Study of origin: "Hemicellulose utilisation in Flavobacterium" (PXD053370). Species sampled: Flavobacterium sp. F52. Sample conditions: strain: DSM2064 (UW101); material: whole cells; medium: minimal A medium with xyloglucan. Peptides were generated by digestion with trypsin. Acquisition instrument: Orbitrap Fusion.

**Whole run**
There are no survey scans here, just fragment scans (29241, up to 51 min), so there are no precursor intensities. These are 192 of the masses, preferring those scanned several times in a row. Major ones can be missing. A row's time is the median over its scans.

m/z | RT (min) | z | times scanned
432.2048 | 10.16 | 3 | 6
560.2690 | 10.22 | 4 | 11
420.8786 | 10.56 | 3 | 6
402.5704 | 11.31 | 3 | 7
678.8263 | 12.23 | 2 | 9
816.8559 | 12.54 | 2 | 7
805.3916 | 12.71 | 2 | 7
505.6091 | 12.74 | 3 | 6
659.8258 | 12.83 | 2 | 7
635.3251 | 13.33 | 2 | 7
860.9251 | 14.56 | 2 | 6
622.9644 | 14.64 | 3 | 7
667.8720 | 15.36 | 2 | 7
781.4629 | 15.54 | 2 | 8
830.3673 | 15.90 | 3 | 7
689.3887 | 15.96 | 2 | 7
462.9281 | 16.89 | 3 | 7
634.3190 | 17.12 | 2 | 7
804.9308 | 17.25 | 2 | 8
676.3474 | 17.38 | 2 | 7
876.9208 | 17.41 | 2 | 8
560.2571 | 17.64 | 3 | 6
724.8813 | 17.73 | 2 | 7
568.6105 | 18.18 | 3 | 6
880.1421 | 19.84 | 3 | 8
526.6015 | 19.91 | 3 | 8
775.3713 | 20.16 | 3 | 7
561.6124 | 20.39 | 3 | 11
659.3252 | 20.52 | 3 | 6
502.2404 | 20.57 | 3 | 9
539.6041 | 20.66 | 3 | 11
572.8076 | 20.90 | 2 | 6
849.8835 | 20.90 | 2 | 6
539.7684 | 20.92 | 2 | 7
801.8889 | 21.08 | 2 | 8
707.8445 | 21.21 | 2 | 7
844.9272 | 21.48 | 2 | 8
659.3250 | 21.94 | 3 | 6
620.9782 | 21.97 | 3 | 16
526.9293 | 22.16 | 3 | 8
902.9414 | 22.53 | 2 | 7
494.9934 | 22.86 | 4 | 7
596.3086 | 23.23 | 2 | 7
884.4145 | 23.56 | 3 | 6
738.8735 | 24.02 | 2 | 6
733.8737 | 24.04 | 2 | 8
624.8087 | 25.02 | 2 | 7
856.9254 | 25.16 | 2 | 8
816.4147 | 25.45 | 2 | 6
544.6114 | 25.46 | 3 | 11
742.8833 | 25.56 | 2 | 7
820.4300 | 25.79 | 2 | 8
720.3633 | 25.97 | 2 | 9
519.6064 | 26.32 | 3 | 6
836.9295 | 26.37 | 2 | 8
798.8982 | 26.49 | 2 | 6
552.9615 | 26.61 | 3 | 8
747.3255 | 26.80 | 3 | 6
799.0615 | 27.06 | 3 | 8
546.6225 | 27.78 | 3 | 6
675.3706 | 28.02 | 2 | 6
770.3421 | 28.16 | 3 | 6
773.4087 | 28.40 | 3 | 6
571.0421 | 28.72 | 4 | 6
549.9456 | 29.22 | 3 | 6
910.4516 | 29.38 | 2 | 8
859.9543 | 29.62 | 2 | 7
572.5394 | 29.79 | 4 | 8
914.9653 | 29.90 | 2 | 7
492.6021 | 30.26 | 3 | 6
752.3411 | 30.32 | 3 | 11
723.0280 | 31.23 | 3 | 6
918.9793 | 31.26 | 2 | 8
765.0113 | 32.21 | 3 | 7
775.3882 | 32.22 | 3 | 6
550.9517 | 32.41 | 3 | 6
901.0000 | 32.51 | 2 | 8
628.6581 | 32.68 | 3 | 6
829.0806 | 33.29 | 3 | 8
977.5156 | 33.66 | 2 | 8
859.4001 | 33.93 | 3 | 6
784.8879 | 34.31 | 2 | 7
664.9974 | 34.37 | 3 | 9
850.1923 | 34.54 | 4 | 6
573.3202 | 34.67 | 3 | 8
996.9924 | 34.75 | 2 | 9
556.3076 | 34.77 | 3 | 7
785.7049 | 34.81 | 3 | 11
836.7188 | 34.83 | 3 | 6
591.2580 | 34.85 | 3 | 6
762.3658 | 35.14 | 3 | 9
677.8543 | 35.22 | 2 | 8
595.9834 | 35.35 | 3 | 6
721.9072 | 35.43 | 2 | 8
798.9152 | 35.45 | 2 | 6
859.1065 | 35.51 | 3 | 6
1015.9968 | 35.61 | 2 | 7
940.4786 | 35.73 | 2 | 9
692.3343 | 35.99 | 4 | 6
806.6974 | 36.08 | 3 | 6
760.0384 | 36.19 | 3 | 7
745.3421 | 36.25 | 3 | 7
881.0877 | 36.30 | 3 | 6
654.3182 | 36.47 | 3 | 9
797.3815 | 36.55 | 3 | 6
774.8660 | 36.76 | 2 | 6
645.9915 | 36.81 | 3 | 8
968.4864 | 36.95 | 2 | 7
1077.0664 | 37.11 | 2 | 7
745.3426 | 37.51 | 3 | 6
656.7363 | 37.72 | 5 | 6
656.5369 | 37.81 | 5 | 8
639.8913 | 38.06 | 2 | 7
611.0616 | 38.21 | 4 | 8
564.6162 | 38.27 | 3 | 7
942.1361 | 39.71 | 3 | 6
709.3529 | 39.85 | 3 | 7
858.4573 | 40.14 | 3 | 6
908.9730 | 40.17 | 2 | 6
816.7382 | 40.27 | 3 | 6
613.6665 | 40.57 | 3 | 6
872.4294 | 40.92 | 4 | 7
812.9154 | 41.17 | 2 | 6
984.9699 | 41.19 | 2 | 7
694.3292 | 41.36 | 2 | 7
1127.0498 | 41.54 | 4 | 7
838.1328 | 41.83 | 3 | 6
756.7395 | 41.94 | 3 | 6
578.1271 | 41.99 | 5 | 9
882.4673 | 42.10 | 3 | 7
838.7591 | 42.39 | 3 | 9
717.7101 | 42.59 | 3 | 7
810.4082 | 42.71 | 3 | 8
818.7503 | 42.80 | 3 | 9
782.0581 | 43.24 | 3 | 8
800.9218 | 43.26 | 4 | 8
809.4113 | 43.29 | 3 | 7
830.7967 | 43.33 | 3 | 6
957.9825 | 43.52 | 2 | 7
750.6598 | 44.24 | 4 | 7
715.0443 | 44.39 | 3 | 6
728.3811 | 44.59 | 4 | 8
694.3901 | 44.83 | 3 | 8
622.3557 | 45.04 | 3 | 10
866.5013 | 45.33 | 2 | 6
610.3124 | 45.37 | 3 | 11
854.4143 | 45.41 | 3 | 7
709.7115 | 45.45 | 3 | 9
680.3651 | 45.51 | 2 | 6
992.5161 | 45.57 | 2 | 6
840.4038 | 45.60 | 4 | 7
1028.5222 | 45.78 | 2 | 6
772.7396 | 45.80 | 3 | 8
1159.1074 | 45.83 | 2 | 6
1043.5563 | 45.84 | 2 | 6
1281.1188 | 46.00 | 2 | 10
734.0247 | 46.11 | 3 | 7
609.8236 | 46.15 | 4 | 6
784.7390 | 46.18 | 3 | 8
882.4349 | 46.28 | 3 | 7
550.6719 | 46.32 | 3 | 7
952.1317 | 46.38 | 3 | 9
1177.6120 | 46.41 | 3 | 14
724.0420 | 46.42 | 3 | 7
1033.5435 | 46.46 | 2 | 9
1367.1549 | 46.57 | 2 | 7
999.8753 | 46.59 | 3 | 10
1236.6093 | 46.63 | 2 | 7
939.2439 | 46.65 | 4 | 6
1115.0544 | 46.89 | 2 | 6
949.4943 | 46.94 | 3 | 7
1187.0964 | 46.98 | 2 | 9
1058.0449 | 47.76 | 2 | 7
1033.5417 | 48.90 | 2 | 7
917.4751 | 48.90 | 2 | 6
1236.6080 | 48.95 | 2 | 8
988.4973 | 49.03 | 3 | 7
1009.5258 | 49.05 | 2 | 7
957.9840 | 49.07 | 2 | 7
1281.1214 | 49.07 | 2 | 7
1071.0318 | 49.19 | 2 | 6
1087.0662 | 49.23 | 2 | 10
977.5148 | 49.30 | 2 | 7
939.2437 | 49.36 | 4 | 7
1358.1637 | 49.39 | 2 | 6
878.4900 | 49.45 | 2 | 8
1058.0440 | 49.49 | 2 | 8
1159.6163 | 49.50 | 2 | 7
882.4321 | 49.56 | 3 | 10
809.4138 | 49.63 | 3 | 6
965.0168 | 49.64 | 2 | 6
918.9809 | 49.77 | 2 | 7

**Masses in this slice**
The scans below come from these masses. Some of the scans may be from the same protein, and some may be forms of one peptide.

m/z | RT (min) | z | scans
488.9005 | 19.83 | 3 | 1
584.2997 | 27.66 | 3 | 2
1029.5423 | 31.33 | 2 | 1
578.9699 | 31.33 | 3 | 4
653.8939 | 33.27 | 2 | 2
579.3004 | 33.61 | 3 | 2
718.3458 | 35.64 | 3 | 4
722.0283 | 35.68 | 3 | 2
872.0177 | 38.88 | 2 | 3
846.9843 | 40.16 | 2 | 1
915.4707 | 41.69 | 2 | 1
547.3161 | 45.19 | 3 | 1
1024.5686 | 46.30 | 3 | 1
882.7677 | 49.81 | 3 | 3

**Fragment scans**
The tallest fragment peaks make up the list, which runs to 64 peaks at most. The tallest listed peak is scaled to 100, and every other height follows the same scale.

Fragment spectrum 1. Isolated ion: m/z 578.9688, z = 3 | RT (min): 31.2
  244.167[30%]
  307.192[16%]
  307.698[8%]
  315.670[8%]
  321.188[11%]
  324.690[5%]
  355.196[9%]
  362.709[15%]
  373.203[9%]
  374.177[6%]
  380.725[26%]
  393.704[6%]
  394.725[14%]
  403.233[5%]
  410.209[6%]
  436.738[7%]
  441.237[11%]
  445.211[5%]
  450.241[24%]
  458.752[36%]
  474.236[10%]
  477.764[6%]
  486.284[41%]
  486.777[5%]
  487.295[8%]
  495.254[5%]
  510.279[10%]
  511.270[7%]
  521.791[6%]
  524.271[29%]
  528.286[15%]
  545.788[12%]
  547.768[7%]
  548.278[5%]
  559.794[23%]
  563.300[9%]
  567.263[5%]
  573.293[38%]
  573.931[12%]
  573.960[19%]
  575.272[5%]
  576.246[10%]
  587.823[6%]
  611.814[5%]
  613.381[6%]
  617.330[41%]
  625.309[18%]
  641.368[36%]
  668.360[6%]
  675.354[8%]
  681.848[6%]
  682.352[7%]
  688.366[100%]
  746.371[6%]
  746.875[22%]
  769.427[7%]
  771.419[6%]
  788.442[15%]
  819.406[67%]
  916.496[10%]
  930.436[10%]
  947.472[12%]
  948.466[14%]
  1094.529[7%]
Top hit: KRNEIFQMAMLEPK (confidence 99%)
Protein: ATP-dependent transporter SufC (sufC, A0A1G5BKR8, Flavobacterium anhuiense)
Peak labels: y2 = 244.167 | b5^2 = 321.188 | y3-H2O = 355.196 | y3 = 373.203 | b6^2 = 394.725 | y7^2 = 410.209 | int. AMLE = 445.211 | b7-NH3^2 = 450.241 | b7^2 = 458.752 | y8^2 = 474.236 | y4 = 486.284 | b4-H2O = 510.279 | b8^2 = 524.271 | b4 = 528.286 | y9^2 = 547.768 | b9^2 = 559.794 | parent-NH3^3 = 573.293 | y5 = 617.330 | b10^2 = 625.309 | b5 = 641.368 | b11^2 = 681.848 | b11^2+i = 682.352 | y6 = 688.366 | b12^2 = 746.371 | b6-NH3 = 771.419 | b6 = 788.442 | y7 = 819.406 | b7 = 916.496 | y8-NH3 = 930.436 | y8 = 947.472 | y9 = 1094.529

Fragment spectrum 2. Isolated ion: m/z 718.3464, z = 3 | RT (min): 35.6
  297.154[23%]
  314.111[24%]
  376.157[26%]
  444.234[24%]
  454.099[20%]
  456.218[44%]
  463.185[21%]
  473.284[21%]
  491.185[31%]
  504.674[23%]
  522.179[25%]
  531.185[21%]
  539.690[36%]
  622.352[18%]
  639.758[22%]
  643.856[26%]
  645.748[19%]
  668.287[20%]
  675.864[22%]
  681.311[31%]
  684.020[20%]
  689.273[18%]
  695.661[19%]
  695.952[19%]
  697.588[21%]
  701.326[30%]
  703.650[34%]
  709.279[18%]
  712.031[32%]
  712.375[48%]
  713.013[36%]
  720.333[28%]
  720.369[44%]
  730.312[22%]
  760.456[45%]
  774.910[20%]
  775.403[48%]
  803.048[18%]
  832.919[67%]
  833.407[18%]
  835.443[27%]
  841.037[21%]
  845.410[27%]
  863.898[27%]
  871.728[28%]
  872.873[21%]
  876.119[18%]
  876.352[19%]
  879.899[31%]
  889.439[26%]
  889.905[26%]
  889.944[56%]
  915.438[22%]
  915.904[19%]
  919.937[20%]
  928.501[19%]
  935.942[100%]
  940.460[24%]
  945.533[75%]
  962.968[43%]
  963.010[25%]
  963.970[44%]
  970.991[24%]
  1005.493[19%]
Top hit: NNFNDDFNNINAGLSDLKK (confidence 90%)
Peak labels: b3 = 376.157 | y12^2 = 643.856 | y7 = 760.456 | y14^2 = 774.910 | y16^2 = 889.439 | y9-NH3 = 928.501 | y9 = 945.533 | y17^2 = 962.968

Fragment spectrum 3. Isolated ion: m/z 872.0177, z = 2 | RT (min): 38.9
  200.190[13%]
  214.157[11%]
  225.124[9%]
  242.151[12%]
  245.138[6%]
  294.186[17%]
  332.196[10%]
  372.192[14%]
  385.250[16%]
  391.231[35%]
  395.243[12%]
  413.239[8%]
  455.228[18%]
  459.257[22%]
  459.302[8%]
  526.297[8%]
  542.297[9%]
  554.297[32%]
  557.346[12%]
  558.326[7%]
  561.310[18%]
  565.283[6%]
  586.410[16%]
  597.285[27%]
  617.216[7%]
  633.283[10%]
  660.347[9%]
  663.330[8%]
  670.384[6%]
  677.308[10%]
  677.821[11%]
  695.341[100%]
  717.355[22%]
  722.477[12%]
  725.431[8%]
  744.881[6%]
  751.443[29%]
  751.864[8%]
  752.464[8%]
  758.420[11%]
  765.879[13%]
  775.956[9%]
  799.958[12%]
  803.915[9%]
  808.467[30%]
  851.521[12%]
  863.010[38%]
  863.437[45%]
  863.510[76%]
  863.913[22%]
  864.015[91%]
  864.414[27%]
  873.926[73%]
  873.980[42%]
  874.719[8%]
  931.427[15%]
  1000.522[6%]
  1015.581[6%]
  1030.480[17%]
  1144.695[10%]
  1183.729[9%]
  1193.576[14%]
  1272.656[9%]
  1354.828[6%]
Top hit: ELGLFANIRPIKPFK (confidence 90%)
Peak labels: b2-H2O = 225.124 | y3 = 391.231 | b4 = 413.239 | b5-H2O = 542.297 | b13^2 = 725.431 | parent-H2O^2 = 863.010 | parent-NH3^2 = 863.510 | parent-NH3^2+i = 864.015 | y10 = 1183.729

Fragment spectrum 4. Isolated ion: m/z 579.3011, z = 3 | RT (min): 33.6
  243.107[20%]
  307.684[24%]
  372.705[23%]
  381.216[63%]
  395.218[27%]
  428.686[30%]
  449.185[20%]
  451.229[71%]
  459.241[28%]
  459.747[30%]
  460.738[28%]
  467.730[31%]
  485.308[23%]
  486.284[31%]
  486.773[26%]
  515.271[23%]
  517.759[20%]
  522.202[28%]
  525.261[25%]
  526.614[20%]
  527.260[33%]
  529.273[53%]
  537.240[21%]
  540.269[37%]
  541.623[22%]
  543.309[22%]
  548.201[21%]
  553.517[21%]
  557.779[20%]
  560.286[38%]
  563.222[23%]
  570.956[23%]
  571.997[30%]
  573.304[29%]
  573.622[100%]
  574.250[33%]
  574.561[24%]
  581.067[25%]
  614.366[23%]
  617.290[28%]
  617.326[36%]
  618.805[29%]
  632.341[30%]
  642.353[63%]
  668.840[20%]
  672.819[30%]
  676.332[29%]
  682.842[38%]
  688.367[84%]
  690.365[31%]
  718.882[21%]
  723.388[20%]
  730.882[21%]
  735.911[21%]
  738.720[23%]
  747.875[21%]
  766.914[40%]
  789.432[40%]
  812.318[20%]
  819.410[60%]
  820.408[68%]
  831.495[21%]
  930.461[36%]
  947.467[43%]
Relative to scan 1, this peptide measures about 1.00 Da heavier. The peaks in common include that scan's y4, y5, y6, y7 and y8. Moved by the same mass, divided by the ion's charge: that scan's b4 to 529.273, b5 to 642.353, b6 to 789.432, b6^2 to 395.218, b7^2 to 459.241.
Top hit: KRN[Deamidated]EIFQMAMLEPK (confidence 90%)
Protein: ATP-dependent transporter SufC (sufC, A0A1G5BKR8, Flavobacterium anhuiense)
Peak labels: b6^2 = 395.218 | b7^2 = 459.241 | b7^2+i = 459.747 | y4 = 486.284 | b4 = 529.273 | b9^2 = 560.286 | parent-H2O^3 = 573.304 | parent-NH3^3 = 573.622 | a5 = 614.366 | b10-NH3^2 = 617.290 | y5 = 617.326 | b5 = 642.353 | y11^2 = 668.840 | y6 = 688.367 | b6 = 789.432 | y7 = 819.410 | y8 = 947.467

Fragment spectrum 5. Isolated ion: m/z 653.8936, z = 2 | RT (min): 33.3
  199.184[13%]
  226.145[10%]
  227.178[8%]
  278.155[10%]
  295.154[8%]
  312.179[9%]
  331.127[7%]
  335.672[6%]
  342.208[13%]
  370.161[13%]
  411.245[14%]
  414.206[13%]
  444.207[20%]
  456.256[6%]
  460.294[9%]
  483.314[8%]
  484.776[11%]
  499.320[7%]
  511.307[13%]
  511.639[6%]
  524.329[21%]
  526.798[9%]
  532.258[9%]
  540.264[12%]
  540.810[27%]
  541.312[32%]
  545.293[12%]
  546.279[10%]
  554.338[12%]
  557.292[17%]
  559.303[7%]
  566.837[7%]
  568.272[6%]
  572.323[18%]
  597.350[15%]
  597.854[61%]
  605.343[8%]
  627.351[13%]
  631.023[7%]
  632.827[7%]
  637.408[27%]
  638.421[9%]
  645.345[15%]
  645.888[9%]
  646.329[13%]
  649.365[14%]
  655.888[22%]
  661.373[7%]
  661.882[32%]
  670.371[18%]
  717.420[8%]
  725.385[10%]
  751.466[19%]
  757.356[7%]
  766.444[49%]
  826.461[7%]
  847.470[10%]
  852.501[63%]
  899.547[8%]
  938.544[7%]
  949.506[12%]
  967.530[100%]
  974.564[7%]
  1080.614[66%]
Top hit: ILLDTNIIVHR (confidence 99%)
Peak labels: a2 = 199.184 | b2 = 227.178 | y2-NH3 = 295.154 | y2 = 312.179 | y3 = 411.245 | int. LDTN = 444.207 | y4 = 524.329 | y9^2 = 540.810 | y9^2+i = 541.312 | b10^2 = 566.837 | y10^2 = 597.350 | y5 = 637.408 | b6 = 670.371 | y6 = 751.466 | b7-NH3 = 766.444 | y7 = 852.501 | y8-H2O = 949.506 | y8 = 967.530 | y9 = 1080.614

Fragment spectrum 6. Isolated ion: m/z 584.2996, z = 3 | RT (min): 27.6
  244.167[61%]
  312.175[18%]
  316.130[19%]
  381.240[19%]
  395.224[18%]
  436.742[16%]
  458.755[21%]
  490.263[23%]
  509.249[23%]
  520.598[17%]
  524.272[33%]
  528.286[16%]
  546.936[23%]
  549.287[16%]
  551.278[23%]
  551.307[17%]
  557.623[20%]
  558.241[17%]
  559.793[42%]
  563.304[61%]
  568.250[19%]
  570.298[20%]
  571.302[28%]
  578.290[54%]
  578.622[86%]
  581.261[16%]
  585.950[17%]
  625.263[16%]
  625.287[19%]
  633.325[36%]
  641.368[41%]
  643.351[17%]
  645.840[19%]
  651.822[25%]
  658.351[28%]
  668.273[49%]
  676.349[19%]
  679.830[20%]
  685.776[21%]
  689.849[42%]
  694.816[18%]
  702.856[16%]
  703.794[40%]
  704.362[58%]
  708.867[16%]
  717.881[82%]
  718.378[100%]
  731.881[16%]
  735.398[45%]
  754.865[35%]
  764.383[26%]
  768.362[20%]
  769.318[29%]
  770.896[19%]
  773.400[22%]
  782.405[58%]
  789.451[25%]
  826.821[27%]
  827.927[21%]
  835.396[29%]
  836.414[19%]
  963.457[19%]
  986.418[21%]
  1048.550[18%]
Against scan 1, the neutral mass is about 15.99 Da heavier. Shared peaks include scan 1's b4, b5, b7^2, b8^2, b9^2 and y2. Moved by the same mass, divided by the ion's charge: that scan's b11^2 to 689.849, y5 to 633.325, y6 to 704.362, y7 to 835.396, y8 to 963.457.
Top hit: KRNEIFQMAM[Oxidation]LEPK (confidence 99%)
Protein: ATP-dependent transporter SufC (sufC, A0A1G5BKR8, Flavobacterium anhuiense)
Peak labels: y2 = 244.167 | b7^2 = 458.755 | b8^2 = 524.272 | b4 = 528.286 | b9-NH3^2 = 551.278 | b9^2 = 559.793 | parent-H2O^3 = 578.290 | parent-NH3^3 = 578.622 | y5 = 633.325 | b5 = 641.368 | b11^2 = 689.849 | y6 = 704.362 | y7 = 835.396 | y8 = 963.457

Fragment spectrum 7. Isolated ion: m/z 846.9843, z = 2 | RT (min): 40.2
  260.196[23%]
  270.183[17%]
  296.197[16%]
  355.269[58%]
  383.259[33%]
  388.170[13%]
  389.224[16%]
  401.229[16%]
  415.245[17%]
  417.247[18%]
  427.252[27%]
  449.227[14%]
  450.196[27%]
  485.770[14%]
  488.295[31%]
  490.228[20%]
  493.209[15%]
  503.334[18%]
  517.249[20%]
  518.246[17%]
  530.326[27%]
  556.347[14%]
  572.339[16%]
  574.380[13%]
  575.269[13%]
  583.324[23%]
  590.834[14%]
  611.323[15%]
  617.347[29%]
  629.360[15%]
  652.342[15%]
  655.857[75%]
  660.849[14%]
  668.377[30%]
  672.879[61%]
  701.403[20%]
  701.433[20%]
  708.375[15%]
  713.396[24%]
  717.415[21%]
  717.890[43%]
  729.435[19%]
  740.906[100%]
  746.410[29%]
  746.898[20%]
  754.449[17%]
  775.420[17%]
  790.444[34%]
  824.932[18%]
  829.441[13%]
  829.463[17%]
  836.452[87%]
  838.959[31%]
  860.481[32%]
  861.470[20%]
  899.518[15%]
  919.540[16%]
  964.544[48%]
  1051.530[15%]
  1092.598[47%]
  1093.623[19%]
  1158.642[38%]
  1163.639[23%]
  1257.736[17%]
Top hit: LVGIFAGAKPTSGYAIK (confidence 99%)
Peak labels: y2 = 260.196 | b3 = 270.183 | a4 = 355.269 | b4 = 383.259 | int. VGIF = 417.247 | b5 = 530.326 | y13^2 = 655.857 | b14-H2O^2 = 672.879 | a8 = 701.433 | b15-H2O^2 = 708.375 | b8 = 729.435 | y15^2 = 740.906 | y16^2 = 790.444 | y8 = 836.452 | y9 = 964.544 | y11 = 1092.598 | y12 = 1163.639

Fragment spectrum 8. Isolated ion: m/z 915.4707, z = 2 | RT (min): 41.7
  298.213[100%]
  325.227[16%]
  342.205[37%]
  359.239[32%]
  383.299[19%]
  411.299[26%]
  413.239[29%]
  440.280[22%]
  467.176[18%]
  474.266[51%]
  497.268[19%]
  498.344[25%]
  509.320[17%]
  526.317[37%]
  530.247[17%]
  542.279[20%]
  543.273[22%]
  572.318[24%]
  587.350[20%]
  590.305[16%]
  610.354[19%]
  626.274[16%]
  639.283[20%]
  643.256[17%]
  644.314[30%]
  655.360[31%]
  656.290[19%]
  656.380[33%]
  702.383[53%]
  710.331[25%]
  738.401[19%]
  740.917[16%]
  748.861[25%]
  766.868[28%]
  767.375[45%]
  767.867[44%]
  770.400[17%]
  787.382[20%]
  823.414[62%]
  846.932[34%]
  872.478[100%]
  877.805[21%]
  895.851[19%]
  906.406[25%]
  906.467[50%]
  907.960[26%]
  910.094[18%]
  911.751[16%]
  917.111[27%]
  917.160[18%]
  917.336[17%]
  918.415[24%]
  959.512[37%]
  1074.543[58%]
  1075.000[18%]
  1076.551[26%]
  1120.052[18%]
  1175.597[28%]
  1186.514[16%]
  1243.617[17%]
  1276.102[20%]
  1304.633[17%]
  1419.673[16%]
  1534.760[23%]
Top hit: LAILDETDSGLDIDALR (confidence 70%) / IAILDETDSGLDIDALR (confidence 25%)
The sequence fits with Ile and with Leu.
Protein: ATP-dependent transporter SufC (sufC, A0A1G5BKR8, Flavobacterium anhuiense)
Peak labels, taking the likeliest candidate: b3 = 298.213 | y3 = 359.239 | a4 = 383.299 | b4 = 411.299 | int. AILD = 413.239 | y4 = 474.266 | b5 = 526.317 | y5 = 587.350 | y12-NH3^2 = 644.314 | b6 = 655.360 | y6 = 702.383 | y13^2 = 710.331 | b7-H2O = 738.401 | y14^2 = 766.868 | y14^2+i = 767.375 | y15^2 = 823.414 | y8 = 872.478 | parent-H2O^2 = 906.467 | y9 = 959.512 | y10 = 1074.543 | y11 = 1175.597 | b12 = 1243.617 | y12 = 1304.633 | y13 = 1419.673

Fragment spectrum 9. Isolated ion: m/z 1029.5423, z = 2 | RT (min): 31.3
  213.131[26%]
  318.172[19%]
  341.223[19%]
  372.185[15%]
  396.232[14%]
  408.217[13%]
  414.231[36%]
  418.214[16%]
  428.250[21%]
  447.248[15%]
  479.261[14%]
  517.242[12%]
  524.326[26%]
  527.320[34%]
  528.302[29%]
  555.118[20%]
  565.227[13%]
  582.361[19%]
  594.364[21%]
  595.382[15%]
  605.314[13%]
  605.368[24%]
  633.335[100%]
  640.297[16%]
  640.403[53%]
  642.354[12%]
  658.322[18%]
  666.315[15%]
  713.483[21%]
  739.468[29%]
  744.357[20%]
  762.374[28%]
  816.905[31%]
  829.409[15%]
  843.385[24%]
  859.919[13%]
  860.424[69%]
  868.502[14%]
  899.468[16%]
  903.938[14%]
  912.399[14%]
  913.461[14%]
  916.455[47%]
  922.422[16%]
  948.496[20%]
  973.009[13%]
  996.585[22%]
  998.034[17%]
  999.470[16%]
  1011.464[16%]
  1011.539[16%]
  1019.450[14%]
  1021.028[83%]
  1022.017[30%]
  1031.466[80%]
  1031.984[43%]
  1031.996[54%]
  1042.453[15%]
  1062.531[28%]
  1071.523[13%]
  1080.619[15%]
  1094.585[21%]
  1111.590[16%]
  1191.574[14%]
Top hit: LLISNVVEQDGKEPQFNK (confidence 99%)
Peak labels: y3 = 408.217 | int. ISNV = 414.231 | int. LISN = 428.250 | y5 = 633.335 | b6 = 640.403 | b7 = 739.468 | y6-H2O = 744.357 | y6 = 762.374 | y15^2 = 859.919 | b8 = 868.502 | b16^2 = 899.468 | y16^2 = 916.455 | y17^2 = 973.009 | b9 = 996.585 | parent-NH3^2 = 1021.028 | y9 = 1062.531 | b10-NH3 = 1094.585 | b10 = 1111.590

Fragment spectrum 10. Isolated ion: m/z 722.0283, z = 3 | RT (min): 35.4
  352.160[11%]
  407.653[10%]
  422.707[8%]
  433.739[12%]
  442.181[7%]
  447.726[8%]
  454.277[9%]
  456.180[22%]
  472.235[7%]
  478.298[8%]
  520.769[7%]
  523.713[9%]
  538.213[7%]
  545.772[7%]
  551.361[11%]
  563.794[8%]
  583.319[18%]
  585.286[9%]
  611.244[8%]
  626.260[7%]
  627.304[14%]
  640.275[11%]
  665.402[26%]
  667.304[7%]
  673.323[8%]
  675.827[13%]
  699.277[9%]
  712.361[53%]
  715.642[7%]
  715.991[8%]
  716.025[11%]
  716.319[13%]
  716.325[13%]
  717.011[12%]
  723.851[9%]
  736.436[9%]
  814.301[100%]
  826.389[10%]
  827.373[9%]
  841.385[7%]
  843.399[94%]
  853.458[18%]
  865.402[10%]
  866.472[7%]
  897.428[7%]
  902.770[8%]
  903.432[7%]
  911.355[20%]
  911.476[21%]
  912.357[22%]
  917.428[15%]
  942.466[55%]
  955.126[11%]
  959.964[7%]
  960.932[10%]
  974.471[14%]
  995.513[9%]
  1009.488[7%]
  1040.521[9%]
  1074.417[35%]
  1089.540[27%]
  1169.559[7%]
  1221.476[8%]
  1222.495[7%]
Top hit: RPLIANMDEEEMKEFIAK (confidence 99%)
Peak labels: y7^2 = 433.739 | b8-NH3^2 = 447.726 | y4 = 478.298 | b9^2 = 520.769 | b5 = 551.361 | b10^2 = 585.286 | y10^2 = 627.304 | b6 = 665.402 | y11-H2O^2 = 675.827 | parent-H2O^3 = 716.025 | y7 = 866.472 | b8 = 911.476 | b15^2 = 917.428 | y8 = 995.513 | b17^2 = 1009.488 | b9 = 1040.521 | b10 = 1169.559

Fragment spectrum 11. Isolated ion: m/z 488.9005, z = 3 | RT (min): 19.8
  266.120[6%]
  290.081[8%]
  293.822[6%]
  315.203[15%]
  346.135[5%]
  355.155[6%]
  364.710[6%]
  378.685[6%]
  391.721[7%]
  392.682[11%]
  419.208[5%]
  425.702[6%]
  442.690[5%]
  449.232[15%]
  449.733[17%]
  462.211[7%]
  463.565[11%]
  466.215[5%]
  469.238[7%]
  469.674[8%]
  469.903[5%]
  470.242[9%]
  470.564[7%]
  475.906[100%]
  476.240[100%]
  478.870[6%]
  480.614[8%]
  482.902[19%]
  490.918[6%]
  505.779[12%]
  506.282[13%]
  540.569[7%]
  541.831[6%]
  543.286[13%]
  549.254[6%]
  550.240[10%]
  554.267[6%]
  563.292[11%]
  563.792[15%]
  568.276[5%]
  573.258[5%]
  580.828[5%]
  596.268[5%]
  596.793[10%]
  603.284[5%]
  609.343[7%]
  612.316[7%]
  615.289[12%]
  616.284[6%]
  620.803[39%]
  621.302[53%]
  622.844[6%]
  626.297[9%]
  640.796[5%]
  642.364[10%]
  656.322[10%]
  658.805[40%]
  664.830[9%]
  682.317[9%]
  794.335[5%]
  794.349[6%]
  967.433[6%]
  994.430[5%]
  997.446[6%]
Top hit: no peptide assigned

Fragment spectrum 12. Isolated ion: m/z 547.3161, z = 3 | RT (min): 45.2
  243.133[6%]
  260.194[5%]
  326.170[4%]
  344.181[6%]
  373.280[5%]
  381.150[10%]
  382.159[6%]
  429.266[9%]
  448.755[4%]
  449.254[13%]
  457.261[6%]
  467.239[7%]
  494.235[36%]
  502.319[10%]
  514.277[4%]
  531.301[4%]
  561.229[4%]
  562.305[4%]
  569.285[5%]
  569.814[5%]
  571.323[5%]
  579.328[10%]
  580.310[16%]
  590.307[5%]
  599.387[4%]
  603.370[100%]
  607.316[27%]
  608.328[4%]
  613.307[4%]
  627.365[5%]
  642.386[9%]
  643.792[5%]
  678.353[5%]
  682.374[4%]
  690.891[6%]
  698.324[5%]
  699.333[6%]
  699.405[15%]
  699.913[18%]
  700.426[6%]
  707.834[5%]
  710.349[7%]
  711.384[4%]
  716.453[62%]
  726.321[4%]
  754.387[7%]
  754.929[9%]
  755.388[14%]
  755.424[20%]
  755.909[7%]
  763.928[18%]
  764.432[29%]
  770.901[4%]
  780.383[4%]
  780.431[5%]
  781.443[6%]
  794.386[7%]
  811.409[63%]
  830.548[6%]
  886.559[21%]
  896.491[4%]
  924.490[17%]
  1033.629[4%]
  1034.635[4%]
Top hit: IENHIFGIITELLK (confidence 99%)
Peak labels: b2 = 243.133 | y2 = 260.194 | int. ITE-H2O = 326.170 | int. ITE = 344.181 | y3 = 373.280 | int. ENH = 381.150 | int. IITE = 457.261 | b4 = 494.235 | y4 = 502.319 | b10^2 = 569.814 | y5 = 603.370 | b5 = 607.316 | y11^2 = 642.386 | y12^2 = 699.405 | y12^2+i = 699.913 | y6 = 716.453 | b6 = 754.387 | y13-H2O^2 = 754.929 | y13-NH3^2 = 755.424 | y13^2 = 763.928 | y13^2+i = 764.432 | b7-NH3 = 794.386 | b7 = 811.409 | y8 = 886.559 | a8 = 896.491 | b8 = 924.490 | y9 = 1033.629 | y9+i = 1034.635

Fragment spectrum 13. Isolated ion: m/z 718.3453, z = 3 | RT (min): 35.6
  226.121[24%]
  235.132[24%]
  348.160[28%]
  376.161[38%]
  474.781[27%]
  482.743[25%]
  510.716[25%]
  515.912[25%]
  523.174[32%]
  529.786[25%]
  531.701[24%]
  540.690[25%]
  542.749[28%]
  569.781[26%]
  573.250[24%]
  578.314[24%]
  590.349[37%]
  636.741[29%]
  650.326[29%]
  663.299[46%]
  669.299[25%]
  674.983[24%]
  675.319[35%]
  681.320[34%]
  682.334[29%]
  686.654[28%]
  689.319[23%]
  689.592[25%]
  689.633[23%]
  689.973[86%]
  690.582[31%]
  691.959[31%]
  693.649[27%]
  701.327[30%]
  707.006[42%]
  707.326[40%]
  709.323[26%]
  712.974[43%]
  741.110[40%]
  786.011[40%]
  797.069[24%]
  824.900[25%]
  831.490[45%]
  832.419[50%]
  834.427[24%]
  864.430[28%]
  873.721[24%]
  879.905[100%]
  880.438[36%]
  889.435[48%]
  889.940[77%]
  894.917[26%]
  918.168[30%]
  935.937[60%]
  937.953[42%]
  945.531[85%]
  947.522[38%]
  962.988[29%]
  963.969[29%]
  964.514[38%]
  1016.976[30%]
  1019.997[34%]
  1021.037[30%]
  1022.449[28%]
Same precursor as scan 2 and at about the same time. The peaks in common include scan 2's b3, y9 and y16^2.
Top hit: NNFNDDFNNINAGLSDLKK (confidence 90%)
Peak labels: a3 = 348.160 | b3 = 376.161 | y11-NH3^2 = 578.314 | y5 = 590.349 | y8 = 831.490 | y15^2 = 832.419 | y16-H2O^2 = 880.438 | y16^2 = 889.435 | y16^2+i = 889.940 | y9 = 945.531 | y18^2 = 1019.997

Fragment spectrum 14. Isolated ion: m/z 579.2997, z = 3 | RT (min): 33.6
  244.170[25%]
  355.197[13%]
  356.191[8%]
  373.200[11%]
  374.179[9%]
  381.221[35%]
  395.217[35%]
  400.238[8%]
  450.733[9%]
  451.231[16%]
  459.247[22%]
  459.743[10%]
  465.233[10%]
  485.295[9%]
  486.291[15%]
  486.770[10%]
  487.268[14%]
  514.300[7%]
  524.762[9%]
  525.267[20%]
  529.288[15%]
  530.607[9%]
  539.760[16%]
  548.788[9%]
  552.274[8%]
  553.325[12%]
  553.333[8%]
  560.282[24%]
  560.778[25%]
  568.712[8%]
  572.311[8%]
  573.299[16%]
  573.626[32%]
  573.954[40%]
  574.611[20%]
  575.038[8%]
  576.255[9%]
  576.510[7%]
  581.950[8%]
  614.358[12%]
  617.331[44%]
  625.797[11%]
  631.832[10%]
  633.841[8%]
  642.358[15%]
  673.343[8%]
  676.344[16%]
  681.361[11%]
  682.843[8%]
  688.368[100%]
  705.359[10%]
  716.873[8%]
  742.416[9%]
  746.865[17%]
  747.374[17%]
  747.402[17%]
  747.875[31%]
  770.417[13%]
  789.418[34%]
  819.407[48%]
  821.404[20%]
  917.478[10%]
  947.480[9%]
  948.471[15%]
The same precursor as scan 4 and at about the same time. The peaks in common include that scan's b6^2, b7^2, b9^2, y4, y5, y6, y7 and y8.
Top hit: KRN[Deamidated]EIFQMAMLEPK (confidence 95%)
Protein: ATP-dependent transporter SufC (sufC, A0A1G5BKR8, Flavobacterium anhuiense)
Peak labels: y2 = 244.170 | y3-H2O = 355.197 | b6^2 = 395.217 | b3 = 400.238 | b7-NH3^2 = 450.733 | b7^2 = 459.247 | y8-H2O^2 = 465.233 | y4 = 486.291 | b8^2 = 524.762 | b9^2 = 560.282 | parent-H2O^3 = 573.299 | parent-NH3^3 = 573.626 | a5 = 614.358 | y5 = 617.331 | b10^2 = 625.797 | b5 = 642.358 | b11-H2O^2 = 673.343 | y6 = 688.368 | b12^2 = 746.865 | b6 = 789.418 | y7 = 819.407 | b7 = 917.478 | y8 = 947.480

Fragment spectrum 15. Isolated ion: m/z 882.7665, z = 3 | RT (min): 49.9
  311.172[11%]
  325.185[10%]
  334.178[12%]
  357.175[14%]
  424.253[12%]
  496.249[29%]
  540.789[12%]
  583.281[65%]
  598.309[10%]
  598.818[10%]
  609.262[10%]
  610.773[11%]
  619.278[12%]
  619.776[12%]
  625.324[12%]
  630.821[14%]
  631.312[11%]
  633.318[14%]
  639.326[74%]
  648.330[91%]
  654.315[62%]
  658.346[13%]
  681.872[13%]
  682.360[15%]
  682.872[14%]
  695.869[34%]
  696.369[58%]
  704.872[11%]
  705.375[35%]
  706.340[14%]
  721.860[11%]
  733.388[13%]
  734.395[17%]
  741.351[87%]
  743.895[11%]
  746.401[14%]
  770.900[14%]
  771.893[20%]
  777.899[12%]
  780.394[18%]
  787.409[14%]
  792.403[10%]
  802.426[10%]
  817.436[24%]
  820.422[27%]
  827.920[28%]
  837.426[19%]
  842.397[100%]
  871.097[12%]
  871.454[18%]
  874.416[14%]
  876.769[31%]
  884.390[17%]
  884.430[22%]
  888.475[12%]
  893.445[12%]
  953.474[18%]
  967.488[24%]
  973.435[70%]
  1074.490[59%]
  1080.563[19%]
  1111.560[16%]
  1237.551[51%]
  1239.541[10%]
Top hit: no reliable match
Seems to contain ions of: KENFTISFINTIYTMTSASSSFR (3+), giving y4 = 496.249 | y5 = 583.281 | b6 = 733.388 | y7 = 741.351 | b7 = 820.422 | y8 = 842.397 | b8 = 967.488 | y9 = 973.435 | y10 = 1074.490 | y11 = 1237.551

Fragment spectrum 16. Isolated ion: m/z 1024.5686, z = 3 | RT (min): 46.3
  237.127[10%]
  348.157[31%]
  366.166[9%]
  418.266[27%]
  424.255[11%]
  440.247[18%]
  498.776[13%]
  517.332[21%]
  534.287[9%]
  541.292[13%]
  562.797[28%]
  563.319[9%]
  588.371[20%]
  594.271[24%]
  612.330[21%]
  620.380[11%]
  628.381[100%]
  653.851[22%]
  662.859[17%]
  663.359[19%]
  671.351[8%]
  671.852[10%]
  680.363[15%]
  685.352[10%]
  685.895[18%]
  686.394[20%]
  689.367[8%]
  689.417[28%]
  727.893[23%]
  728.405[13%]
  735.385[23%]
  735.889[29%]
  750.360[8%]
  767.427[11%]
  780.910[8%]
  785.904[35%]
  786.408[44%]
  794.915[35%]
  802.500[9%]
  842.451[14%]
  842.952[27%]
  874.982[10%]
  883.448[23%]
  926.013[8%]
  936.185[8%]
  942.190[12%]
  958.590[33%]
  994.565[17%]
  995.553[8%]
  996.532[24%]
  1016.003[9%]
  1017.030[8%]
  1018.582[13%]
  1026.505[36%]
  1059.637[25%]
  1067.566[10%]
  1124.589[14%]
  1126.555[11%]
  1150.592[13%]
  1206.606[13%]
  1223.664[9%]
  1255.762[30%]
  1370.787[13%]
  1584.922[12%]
Top hit: TQPITN[Deamidated]GAVIAGVTYTIDPVTGVLTAVGLTK (confidence 90%)
Peak labels: int. TYT-H2O = 348.157 | int. TYT = 366.166 | y4 = 418.266 | b4 = 440.247 | y5 = 517.332 | b5 = 541.292 | y6 = 588.371 | y13^2 = 628.381 | y14^2 = 685.895 | y14^2+i = 686.394 | y7 = 689.417 | y8 = 802.500 | b9 = 883.448 | y10 = 958.590 | b10 = 996.532 | y11 = 1059.637 | b11 = 1067.566 | b12 = 1124.589 | b13 = 1223.664 | y13 = 1255.762 | y14 = 1370.787 | y16 = 1584.922

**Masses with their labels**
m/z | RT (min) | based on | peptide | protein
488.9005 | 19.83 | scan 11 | not assigned | -
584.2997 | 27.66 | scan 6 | KRNEIFQMAM[Oxidation]LEPK | sufC
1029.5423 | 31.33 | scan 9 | LLISNVVEQDGKEPQFNK | -
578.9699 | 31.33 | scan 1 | KRNEIFQMAMLEPK | sufC
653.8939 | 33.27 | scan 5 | ILLDTNIIVHR | -
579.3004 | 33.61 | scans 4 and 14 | KRN[Deamidated]EIFQMAMLEPK | sufC
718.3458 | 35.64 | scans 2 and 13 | NNFNDDFNNINAGLSDLKK | -
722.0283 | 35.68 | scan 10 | RPLIANMDEEEMKEFIAK | -
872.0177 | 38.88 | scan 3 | ELGLFANIRPIKPFK | -
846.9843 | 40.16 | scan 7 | LVGIFAGAKPTSGYAIK | -
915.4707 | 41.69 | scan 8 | LAILDETDSGLDIDALR (I or L uncertain) | sufC
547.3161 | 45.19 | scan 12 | IENHIFGIITELLK | -
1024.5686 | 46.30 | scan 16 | TQPITN[Deamidated]GAVIAGVTYTIDPVTGVLTAVGLTK | -
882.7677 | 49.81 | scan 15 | not assigned | -

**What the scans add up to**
- Scans 1, 4, 6, 8 and 14: 2 peptides of ATP-dependent transporter SufC (sufC, A0A1G5BKR8, Flavobacterium anhuiense). These scans cover residues 152-182 of its 248 residues.